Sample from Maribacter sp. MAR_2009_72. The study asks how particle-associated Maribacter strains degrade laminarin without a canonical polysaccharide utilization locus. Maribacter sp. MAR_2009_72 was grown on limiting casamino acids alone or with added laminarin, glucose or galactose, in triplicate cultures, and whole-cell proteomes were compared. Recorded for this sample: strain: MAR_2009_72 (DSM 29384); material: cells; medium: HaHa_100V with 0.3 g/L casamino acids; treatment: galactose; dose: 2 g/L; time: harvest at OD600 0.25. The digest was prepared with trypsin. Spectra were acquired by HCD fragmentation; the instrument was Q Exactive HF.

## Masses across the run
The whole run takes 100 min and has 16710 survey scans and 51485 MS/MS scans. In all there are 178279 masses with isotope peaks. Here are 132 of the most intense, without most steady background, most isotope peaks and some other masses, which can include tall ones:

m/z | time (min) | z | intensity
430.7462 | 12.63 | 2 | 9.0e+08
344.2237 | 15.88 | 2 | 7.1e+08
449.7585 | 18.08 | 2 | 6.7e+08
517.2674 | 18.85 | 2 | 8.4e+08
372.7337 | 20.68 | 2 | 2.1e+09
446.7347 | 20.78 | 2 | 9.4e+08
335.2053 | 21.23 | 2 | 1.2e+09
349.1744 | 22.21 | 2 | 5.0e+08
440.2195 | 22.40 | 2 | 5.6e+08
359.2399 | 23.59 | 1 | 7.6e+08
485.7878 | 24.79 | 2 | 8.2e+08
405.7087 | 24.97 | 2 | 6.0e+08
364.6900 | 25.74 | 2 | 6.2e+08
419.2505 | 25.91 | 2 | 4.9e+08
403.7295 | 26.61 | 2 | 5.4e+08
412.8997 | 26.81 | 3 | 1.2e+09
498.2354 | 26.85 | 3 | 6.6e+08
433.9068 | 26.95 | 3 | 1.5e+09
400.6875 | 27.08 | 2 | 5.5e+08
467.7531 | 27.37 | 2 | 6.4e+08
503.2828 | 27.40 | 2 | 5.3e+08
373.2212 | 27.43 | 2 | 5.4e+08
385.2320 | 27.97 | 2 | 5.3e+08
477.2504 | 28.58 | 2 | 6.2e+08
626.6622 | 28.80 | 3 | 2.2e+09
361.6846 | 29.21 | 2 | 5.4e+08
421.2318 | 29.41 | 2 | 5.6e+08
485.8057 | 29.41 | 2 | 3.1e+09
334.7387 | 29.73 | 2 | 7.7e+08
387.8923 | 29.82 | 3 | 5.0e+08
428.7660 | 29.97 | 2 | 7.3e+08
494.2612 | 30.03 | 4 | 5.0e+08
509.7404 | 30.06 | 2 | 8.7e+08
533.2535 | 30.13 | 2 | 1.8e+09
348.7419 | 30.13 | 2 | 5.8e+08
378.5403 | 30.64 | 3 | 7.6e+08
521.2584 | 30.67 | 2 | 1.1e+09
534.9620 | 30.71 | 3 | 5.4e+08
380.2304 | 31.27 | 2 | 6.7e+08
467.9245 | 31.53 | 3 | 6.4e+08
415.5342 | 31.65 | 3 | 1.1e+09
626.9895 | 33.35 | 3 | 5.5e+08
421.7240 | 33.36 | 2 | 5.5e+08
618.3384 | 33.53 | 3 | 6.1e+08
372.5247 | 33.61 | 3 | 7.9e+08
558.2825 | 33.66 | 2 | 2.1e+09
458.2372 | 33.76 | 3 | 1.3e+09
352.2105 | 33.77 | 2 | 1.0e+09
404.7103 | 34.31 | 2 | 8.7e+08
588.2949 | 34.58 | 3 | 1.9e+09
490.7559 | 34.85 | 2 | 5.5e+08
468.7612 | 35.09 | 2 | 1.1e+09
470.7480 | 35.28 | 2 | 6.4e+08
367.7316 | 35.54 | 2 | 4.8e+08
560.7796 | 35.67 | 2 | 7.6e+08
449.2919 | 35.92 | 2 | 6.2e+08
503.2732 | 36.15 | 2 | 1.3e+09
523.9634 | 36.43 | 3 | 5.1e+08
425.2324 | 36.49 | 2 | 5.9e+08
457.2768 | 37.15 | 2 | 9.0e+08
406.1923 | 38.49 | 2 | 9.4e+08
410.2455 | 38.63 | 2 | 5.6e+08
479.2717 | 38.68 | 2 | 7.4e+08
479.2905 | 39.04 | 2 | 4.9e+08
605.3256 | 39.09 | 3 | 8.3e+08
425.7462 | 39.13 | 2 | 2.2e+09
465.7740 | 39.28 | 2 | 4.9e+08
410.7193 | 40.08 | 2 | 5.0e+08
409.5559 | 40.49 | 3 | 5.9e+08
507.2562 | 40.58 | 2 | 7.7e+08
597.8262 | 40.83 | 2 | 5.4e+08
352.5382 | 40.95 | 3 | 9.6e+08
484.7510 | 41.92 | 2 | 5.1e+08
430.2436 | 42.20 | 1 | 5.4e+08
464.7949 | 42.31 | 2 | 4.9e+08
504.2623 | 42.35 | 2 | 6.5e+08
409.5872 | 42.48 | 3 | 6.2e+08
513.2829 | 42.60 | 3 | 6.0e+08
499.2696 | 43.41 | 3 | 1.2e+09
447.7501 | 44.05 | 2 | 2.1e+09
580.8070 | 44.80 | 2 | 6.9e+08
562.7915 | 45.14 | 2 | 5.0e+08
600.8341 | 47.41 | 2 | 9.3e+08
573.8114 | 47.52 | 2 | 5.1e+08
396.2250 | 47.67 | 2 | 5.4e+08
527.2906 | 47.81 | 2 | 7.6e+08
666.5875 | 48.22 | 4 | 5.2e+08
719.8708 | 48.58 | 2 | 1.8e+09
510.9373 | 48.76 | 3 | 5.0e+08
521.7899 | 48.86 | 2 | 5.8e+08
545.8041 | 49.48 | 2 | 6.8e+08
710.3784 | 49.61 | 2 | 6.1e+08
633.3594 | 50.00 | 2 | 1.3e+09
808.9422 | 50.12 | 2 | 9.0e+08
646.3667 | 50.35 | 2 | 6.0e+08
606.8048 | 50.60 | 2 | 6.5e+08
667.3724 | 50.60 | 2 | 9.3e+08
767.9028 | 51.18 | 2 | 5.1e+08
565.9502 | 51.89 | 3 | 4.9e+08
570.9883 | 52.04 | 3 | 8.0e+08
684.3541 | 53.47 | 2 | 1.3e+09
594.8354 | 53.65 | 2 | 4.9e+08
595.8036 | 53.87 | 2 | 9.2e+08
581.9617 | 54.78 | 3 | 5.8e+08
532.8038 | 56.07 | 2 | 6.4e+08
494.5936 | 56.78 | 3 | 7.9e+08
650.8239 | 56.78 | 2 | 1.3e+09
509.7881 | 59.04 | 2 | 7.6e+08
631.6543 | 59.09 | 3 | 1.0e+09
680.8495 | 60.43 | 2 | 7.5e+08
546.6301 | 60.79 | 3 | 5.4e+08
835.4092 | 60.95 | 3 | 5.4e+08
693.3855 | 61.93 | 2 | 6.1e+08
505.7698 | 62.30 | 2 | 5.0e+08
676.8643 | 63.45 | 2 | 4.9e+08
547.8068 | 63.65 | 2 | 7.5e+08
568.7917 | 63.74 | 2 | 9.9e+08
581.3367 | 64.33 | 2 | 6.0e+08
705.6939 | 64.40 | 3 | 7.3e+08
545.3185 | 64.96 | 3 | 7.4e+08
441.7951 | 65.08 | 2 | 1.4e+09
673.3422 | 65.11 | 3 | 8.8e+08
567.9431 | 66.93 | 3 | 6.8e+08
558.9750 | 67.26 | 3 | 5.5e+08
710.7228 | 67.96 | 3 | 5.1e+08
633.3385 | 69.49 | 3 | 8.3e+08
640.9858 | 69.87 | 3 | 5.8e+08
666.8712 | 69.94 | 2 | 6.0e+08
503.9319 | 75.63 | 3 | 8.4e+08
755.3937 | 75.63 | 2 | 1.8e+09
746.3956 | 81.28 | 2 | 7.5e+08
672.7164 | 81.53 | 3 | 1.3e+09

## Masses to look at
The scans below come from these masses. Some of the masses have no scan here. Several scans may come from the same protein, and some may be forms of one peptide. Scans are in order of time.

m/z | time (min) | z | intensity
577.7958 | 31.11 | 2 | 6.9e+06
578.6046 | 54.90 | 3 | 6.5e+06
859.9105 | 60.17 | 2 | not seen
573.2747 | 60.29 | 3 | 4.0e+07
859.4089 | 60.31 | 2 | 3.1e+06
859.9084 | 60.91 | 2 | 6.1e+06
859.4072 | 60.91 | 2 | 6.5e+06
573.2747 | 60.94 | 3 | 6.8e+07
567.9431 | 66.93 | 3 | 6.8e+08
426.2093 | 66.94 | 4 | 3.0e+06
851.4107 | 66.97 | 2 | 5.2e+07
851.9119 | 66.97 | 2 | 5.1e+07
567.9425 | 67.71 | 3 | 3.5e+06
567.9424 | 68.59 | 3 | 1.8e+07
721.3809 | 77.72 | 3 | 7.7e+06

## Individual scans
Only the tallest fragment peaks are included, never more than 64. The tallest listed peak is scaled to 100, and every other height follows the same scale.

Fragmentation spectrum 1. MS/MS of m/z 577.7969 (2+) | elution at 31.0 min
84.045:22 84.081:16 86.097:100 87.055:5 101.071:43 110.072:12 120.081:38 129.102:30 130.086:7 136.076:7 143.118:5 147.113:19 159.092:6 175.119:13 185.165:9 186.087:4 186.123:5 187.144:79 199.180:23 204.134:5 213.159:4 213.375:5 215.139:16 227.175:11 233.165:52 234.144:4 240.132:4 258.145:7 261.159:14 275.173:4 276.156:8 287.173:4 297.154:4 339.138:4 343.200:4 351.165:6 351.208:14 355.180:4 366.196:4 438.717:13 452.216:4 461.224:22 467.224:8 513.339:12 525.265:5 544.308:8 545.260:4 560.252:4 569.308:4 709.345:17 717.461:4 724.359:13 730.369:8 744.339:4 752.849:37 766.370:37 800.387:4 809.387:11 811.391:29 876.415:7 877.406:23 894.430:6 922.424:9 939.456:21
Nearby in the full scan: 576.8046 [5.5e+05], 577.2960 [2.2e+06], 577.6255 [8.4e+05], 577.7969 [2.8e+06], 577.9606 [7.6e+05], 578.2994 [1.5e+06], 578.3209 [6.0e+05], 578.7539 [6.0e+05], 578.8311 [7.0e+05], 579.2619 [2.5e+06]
Annotated peaks: y1 +K at 147.113 | y2 +Q at 275.173 | y4 +SY at 525.265 | y6 +PS at 709.345 | y6^2 at 355.180 | y7 +G at 766.370 | y8 +Q at 894.430 | b2 +LF at 261.159 | y1-H2O at 129.102 | y1-NH3 at 130.086 | y2-NH3 at 258.145 | y8-H2O at 876.415 | y8-NH3 at 877.406 | y8-H2O^2 at 438.717 | a2 at 233.165 | imm. Q-NH3 at 84.045 | imm. K-NH3 at 84.081 | imm. L/I at 86.097 | imm. Q at 101.071 | imm. F at 120.081 | imm. Y at 136.076
Rank 1: LFQGPSSYQK
Assignment confidence: firm, 99%
Could also be: none close

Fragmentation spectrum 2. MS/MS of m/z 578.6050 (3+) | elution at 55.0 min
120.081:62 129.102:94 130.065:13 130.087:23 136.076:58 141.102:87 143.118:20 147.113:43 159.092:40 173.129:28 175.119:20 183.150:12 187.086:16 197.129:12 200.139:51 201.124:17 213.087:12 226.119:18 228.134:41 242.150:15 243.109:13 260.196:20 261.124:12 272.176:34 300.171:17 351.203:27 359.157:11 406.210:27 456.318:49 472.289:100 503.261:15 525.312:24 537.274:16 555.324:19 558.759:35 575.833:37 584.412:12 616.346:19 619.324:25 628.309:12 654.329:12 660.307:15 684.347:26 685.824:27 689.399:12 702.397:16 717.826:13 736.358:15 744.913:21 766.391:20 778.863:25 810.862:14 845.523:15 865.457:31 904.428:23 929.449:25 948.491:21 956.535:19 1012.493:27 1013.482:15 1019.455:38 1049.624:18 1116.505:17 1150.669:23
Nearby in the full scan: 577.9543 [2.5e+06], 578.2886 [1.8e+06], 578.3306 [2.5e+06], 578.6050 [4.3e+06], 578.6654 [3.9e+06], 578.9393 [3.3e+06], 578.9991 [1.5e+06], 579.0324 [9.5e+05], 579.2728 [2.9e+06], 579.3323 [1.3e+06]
Annotated peaks: y1 +R at 175.119 | y4 +PLS at 472.289 | y5 +M[+15.9949] at 619.324 | y6 +F at 766.391 | y7 +Y at 929.449 | y10^2 +DKM[+15.9949] at 660.307 | y11^2 +D at 717.826 | y12^2 +W at 810.862 | b2 +IW at 300.171 | y4-NH3^2 at 228.134 | y5-CH4SO at 555.324 | y6-CH4SO at 702.397 | y7-CH4SO at 865.457 | y8-CH4SO at 1012.493 | y10-CH4SO^2 at 628.309 | y11-CH4SO^2 at 685.824 | y12-CH4SO^2 at 778.863 | a2 at 272.176 | DDK internal at 359.157 | imm. F at 120.081 | imm. Y at 136.076 | imm. W at 159.092
Rank 1: IWDDKM[+15.9949]YFM[+15.9949]PLSR
Assignment confidence: firm, 99%
Could also be: none close

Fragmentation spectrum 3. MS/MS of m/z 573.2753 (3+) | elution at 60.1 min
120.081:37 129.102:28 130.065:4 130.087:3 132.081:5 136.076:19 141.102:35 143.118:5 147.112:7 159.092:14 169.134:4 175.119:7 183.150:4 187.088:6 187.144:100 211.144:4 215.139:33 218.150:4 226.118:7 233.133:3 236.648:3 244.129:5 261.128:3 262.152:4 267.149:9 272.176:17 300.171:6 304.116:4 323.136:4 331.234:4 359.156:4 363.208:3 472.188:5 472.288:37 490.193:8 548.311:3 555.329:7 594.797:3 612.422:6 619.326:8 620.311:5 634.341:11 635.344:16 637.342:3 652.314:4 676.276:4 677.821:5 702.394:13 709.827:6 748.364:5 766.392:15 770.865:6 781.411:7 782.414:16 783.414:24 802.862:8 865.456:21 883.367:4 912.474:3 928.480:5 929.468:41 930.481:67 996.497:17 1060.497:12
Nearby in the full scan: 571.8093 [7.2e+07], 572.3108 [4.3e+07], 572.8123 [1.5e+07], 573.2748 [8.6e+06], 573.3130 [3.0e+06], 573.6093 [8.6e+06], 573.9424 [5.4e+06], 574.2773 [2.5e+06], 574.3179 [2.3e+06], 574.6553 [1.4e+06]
Compared with scan 2, this peptide measures about 15.99 Da lighter. The peaks in common include scan 2's b2, y1, y4, y5 and y6. Moved by the same mass, divided by the ion's charge: scan 2's y10^2 to 652.314, y11^2 to 709.827, y12^2 to 802.862.
Annotated peaks: y1 +R at 175.119 | y2 +S at 262.152 | y4 +PL at 472.288 | y4^2 at 236.648 | y5 +M[+15.9949] at 619.326 | y6 +F at 766.392 | y8 +MY at 1060.497 | y9^2 +K at 594.797 | y10^2 +D at 652.314 | y11^2 +D at 709.827 | y12^2 +W at 802.862 | b2 +IW at 300.171 | y5-CH4SO at 555.329 | y6-CH4SO at 702.394 | y7-CH4SO at 865.456 | y8-CH4SO at 996.497 | y10-CH4SO^2 at 620.311 | y12-CH4SO^2 at 770.865 | a2 at 272.176 | DDK internal at 359.156 | imm. F at 120.081 | imm. Y at 136.076 | imm. W at 159.092
Rank 1: IWDDKMYFM[+15.9949]PLSR
Assignment confidence: firm, 99%
Could also be: none close

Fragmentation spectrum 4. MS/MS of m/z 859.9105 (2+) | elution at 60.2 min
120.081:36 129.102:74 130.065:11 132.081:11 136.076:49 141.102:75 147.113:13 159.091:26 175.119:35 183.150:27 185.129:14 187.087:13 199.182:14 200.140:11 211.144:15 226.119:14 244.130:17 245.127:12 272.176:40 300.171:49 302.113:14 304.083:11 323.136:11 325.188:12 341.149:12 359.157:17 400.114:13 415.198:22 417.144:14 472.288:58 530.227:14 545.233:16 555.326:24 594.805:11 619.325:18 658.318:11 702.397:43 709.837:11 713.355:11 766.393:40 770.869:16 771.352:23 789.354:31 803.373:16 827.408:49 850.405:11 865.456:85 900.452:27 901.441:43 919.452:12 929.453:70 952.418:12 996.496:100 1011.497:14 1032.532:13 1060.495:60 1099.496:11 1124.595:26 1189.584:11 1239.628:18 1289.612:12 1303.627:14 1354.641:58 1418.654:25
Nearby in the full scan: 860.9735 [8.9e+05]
Annotated peaks: y1 +R at 175.119 | y4 +PLS at 472.288 | y5 +M[+15.9949] at 619.325 | y6 +F at 766.393 | y7 +Y at 929.453 | y8 +M at 1060.495 | y9^2 +K at 594.805 | y10 +D at 1303.627 | y11 +D at 1418.654 | y11^2 at 709.837 | b2 +IW at 300.171 | b3 +D at 415.198 | b4 +D at 530.227 | b5 +K at 658.318 | b6 +M at 789.354 | b7 +Y at 952.418 | b8 +F at 1099.496 | y2-NH3 at 245.127 | y5-CH4SO at 555.326 | y6-CH4SO at 702.397 | y7-CH4SO at 865.456 | y8-CH4SO at 996.496 | y9-CH4SO at 1124.595 | y10-CH4SO at 1239.628 | y11-CH4SO at 1354.641 | b6-H2O at 771.352 | a2 at 272.176 | prec-CH4SO^2 at 827.408 | prec-H2O^2 at 850.405 | PL-CO internal at 183.150 | PL internal at 211.144 | DK internal at 244.130 | WD internal at 302.113 | DDK internal at 359.157 | WDD internal at 417.144 | WDDK internal at 545.233 | imm. F at 120.081 | imm. Y at 136.076 | imm. W at 159.091
Rank 1: IWDDKMYFM[+15.9949]PLSR at M+1
Assignment confidence: firm, 99%
Could also be: none close

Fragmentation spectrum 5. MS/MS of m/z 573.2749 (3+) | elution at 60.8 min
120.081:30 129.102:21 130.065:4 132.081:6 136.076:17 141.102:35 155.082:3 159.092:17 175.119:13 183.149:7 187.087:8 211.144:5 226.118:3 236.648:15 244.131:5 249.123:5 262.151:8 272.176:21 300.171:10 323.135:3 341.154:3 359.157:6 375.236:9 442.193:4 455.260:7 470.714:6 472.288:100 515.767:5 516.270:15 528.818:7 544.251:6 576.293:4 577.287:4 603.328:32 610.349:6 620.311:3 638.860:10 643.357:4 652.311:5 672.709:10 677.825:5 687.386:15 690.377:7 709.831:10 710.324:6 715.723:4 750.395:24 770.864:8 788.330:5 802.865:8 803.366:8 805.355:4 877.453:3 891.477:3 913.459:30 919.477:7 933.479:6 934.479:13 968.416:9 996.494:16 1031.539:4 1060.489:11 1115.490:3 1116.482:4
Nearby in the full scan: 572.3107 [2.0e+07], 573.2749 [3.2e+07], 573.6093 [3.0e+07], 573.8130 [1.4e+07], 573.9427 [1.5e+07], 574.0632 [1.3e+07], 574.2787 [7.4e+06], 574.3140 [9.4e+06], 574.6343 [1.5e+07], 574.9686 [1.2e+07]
The same precursor as scan 3. A modification may sit on another residue here, which would move the fragments between the two sites. Shared peaks include that scan's y1, y2, y4, y4^2, y8, y10^2, y11^2 and y12^2.
Annotated peaks: y1 +R at 175.119 | y2 +S at 262.151 | y3 +L at 375.236 | y4 +P at 472.288 | y4^2 at 236.648 | y5 +M at 603.328 | y6 +F at 750.395 | y7 +Y at 913.459 | y8 +M[+15.9949] at 1060.489 | y10^2 +DK at 652.311 | y11^2 +D at 709.831 | y12^2 +W at 802.865 | b2 +IW at 300.171 | b6 at 805.355 | b7 +Y at 968.416 | b8 +F at 1115.490 | y4-NH3 at 455.260 | y8-CH4SO at 996.494 | y10-CH4SO^2 at 620.311 | y11-CH4SO^2 at 677.825 | y12-CH4SO^2 at 770.864 | b6-NH3 at 788.330 | a2 at 272.176 | PL-CO internal at 183.149 | PL internal at 211.144 | DK internal at 244.131 | DDK internal at 359.157 | imm. F at 120.081 | imm. Y at 136.076 | imm. W at 159.092 | y12^2 13C at 803.366
Rank 1: IWDDKM[+15.9949]YFMPLSR
Assignment confidence: firm, 99%
Could also be: none close

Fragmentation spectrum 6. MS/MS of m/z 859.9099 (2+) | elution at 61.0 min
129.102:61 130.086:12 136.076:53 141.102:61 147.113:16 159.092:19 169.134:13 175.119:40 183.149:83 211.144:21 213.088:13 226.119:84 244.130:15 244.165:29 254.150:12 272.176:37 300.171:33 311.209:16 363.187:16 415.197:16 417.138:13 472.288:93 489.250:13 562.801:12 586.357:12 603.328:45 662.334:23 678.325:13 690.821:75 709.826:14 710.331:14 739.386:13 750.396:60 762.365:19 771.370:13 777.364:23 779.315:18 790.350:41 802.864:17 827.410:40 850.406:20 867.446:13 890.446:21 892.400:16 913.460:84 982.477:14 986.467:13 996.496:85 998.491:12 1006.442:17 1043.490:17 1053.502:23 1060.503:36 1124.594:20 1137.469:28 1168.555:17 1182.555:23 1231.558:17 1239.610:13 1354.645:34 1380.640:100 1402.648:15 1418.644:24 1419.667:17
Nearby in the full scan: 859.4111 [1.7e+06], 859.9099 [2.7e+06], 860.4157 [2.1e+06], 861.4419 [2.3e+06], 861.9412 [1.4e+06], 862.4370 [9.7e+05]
Annotated peaks: y1 +R at 175.119 | y4 +PLS at 472.288 | y5 +M at 603.328 | y6 +F at 750.396 | y7 +Y at 913.460 | y8 +M[+15.9949] at 1060.503 | y11 +DDK at 1418.644 | y11^2 at 709.826 | y12^2 +W at 802.864 | b2 +IW at 300.171 | b3 +D at 415.197 | y8-CH4SO at 996.496 | y9-CH4SO at 1124.594 | y11-CH4SO at 1354.645 | a2 at 272.176 | prec-CH4SO^2 at 827.410 | prec-H2O^2 at 850.406 | WDD internal at 417.138 | FMPL internal at 489.250 | imm. Y at 136.076 | imm. W at 159.092 | y11^2 13C at 710.331
Rank 1: IWDDKM[+15.9949]YFMPLSR at M+1
Assignment confidence: firm, 99%
Could also be: none close

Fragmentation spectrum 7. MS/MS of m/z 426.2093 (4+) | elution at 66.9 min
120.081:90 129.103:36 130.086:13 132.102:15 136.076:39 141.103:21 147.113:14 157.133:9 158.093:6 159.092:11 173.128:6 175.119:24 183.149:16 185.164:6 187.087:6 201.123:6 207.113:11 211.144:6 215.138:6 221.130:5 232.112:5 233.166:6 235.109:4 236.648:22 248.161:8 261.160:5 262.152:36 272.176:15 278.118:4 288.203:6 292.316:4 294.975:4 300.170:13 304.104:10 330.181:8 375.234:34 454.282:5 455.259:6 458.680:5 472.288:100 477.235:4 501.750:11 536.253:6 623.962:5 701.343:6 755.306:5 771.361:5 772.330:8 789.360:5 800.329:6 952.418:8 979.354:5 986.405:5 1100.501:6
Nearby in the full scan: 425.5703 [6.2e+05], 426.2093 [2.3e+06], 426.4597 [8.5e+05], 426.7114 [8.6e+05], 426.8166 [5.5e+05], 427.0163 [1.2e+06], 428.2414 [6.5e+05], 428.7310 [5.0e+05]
Compared with scan 5, the neutral mass is about 15.99 Da lighter. Shared peaks include scan 5's b2, y1, y2, y3, y4 and y4^2. Moved by the same mass: that scan's b6 to 789.360, b7 to 952.418.
Annotated peaks: y1 +R at 175.119 | y2 +S at 262.152 | y3 +L at 375.234 | y4 +P at 472.288 | y4^2 at 236.648 | b2 +IW at 300.170 | b6 at 789.360 | b7 +Y at 952.418 | y1-NH3 at 158.093 | y4-H2O at 454.282 | y4-NH3 at 455.259 | b6-H2O at 771.361 | b6-NH3 at 772.330 | a2 at 272.176 | LS-CO internal at 173.128 | PL-CO internal at 183.149 | LS internal at 201.123 | PL internal at 211.144 | imm. F at 120.081 | imm. Y at 136.076 | imm. W at 159.092
Rank 1: IWDDKMYFMPLSR
Assignment confidence: firm, 99%
Could also be: none close

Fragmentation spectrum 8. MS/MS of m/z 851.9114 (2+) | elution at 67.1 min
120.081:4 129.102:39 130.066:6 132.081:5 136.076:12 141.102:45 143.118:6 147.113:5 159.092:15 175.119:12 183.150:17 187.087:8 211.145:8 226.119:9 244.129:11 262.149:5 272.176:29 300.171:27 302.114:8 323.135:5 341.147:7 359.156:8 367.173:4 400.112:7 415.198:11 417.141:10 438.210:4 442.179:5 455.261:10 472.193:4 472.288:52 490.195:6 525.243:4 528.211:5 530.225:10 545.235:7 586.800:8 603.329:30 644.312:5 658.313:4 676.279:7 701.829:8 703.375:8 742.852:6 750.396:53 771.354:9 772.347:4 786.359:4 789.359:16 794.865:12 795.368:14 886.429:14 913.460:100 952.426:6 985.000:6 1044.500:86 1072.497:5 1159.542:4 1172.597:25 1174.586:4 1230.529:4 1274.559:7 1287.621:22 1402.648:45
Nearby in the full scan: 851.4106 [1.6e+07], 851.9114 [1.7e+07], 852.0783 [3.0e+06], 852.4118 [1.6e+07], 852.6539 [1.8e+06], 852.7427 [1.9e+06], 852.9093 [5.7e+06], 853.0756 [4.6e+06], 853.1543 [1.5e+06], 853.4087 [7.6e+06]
Annotated peaks: y1 +R at 175.119 | y2 +S at 262.149 | y4 +PL at 472.288 | y5 +M at 603.329 | y6 +F at 750.396 | y7 +Y at 913.460 | y8 +M at 1044.500 | y9 +K at 1172.597 | y9^2 at 586.800 | y10 +D at 1287.621 | y10^2 at 644.312 | y11 +D at 1402.648 | y11^2 at 701.829 | y12^2 +W at 794.865 | b2 +IW at 300.171 | b3 +D at 415.198 | b4 +D at 530.225 | b5 +K at 658.313 | b6 +M at 789.359 | b7 +Y at 952.426 | b9 +FM at 1230.529 | y4-NH3 at 455.261 | y12-NH3^2 at 786.359 | b6-H2O at 771.354 | a2 at 272.176 | PL-CO internal at 183.150 | PL internal at 211.145 | DK internal at 244.129 | WD internal at 302.114 | DDK internal at 359.156 | WDD internal at 417.141 | MYF internal at 442.179 | DDKM internal at 490.195 | WDDK internal at 545.235 | imm. F at 120.081 | imm. Y at 136.076 | imm. W at 159.092 | y12^2 13C at 795.368
Rank 1: IWDDKMYFMPLSR at M+1
Assignment confidence: firm, 99%
Could also be: none close

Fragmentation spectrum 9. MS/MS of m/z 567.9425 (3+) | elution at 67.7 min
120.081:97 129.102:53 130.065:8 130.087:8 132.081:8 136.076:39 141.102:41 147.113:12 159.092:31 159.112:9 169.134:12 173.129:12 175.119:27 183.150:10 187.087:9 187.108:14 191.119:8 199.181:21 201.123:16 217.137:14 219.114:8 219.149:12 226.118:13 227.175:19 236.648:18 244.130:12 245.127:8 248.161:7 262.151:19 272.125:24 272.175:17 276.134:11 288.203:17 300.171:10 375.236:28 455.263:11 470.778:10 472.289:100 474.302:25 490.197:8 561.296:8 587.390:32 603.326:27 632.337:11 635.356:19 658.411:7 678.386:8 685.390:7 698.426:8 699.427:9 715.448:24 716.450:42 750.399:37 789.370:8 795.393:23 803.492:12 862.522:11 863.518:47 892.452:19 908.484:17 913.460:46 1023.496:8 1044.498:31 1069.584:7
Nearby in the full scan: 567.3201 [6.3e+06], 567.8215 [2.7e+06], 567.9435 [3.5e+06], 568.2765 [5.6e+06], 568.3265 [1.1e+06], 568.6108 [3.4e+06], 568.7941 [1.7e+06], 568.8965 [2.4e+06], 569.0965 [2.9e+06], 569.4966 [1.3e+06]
Same neutral mass as scan 7, at another charge. Recurring here: scan 7's b2, b6, y1, y2, y3, y4 and y4^2.
Annotated peaks: y1 +R at 175.119 | y2 +S at 262.151 | y3 +L at 375.236 | y4 +P at 472.289 | y4^2 at 236.648 | y5 +M at 603.326 | y6 +F at 750.399 | y7 +Y at 913.460 | y8 +M at 1044.498 | b2 +IW at 300.171 | b6 at 789.370 | y2-NH3 at 245.127 | y4-NH3 at 455.263 | a2 at 272.175 | LS-CO internal at 173.129 | LS internal at 201.123 | DK internal at 244.130 | DDKM internal at 490.197 | imm. F at 120.081 | imm. Y at 136.076 | imm. W at 159.092
Rank 1: IWDDKMYFMPLSR
Assignment confidence: firm, 99%
Could also be: none close
Probable co-eluting peptide: GDVFQLVLSR/2 at m/z 567.32, with b3 at 272.125 | y4 at 474.302 | y5 at 587.390 | y6 at 715.448

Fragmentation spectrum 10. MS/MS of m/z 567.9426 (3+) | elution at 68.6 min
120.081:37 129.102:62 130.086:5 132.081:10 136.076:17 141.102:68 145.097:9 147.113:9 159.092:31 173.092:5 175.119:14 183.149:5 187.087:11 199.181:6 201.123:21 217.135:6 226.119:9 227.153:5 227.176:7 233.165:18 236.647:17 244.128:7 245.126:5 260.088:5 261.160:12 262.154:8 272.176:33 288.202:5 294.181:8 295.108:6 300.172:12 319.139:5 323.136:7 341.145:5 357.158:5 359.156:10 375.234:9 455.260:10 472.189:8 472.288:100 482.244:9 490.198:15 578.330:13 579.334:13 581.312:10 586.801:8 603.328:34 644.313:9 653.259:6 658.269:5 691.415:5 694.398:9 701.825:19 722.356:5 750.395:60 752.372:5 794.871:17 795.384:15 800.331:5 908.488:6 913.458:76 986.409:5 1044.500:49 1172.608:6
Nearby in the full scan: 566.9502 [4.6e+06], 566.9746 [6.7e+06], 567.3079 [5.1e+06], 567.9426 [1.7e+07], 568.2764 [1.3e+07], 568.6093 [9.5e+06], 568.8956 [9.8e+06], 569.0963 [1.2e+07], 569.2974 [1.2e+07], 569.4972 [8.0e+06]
The same precursor as scan 9. Shared peaks include that scan's y2, y3, y4, y4^2, y5, y6, y7 and y8.
Annotated peaks: y1 +R at 175.119 | y2 +S at 262.154 | y3 +L at 375.234 | y4 +P at 472.288 | y4^2 at 236.647 | y5 +M at 603.328 | y6 +F at 750.395 | y7 +Y at 913.458 | y8 +M at 1044.500 | y9 +K at 1172.608 | y9^2 at 586.801 | y10^2 +D at 644.313 | y11^2 +D at 701.825 | y12^2 +W at 794.871 | b2 +IW at 300.172 | y2-NH3 at 245.126 | y4-NH3 at 455.260 | a2 at 272.176 | LS internal at 201.123 | DK internal at 244.128 | MY internal at 295.108 | DDK internal at 359.156 | DDKM internal at 490.198 | imm. F at 120.081 | imm. Y at 136.076 | imm. W at 159.092
Rank 1: IWDDKMYFMPLSR
Assignment confidence: firm, 99%
Could also be: none close

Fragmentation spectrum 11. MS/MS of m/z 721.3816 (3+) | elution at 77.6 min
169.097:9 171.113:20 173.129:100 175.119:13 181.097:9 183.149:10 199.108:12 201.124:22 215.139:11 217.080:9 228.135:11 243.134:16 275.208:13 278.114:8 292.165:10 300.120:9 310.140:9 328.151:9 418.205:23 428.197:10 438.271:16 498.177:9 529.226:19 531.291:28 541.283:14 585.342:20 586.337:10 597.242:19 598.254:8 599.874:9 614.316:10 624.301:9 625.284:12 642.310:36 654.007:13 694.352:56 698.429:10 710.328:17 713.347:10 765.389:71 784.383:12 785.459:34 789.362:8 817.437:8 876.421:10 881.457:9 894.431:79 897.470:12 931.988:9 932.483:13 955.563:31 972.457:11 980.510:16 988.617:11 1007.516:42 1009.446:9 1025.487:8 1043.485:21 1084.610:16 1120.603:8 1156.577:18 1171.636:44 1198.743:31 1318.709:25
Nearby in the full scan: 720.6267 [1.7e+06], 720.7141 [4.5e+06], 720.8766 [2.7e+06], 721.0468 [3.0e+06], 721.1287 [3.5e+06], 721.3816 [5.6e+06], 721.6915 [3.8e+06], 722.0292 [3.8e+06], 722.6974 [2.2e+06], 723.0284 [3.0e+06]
Annotated peaks: y2 +KK at 275.208 | y3 +Y at 438.271 | y4 +F at 585.342 | y5 +L at 698.429 | y6 +S at 785.459 | y8 +GL at 955.563 | y9 +E at 1084.610 | y10 +S at 1171.636 | y11 +F at 1318.709 | y15^2 at 881.457 | y16^2 +T at 931.988 | y17^2 +P at 980.510 | y17^3 at 654.007 | b2 +SL at 201.124 | b18^2 at 1007.516 | b9-NH3 at 972.457 | a2 at 173.129 | PTE-H2O internal at 310.140 | PTE internal at 328.151 | PTESN internal at 529.226 | PTESNL internal at 642.310 | y16^2 13C at 932.483
Rank 1: SLPTESNLFSEGLSLFYKK at M+2
Assignment confidence: firm, 99%
Could also be: none close

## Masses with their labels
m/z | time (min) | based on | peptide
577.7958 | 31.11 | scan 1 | LFQGPSSYQK
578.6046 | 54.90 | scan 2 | IWDDKM[+15.9949]YFM[+15.9949]PLSR
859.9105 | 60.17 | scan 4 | IWDDKMYFM[+15.9949]PLSR at M+1
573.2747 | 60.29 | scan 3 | IWDDKMYFM[+15.9949]PLSR
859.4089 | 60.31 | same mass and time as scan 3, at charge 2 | IWDDKMYFM[+15.9949]PLSR
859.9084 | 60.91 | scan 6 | IWDDKM[+15.9949]YFMPLSR at M+1
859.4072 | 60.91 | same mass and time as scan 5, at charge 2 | IWDDKM[+15.9949]YFMPLSR
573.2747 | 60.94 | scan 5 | IWDDKM[+15.9949]YFMPLSR
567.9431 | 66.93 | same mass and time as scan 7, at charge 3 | IWDDKMYFMPLSR
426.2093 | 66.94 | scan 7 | IWDDKMYFMPLSR
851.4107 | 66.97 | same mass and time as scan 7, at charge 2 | IWDDKMYFMPLSR
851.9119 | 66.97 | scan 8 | IWDDKMYFMPLSR at M+1
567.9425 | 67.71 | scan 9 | IWDDKMYFMPLSR
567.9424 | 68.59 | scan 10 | IWDDKMYFMPLSR
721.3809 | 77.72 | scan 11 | SLPTESNLFSEGLSLFYKK at M+2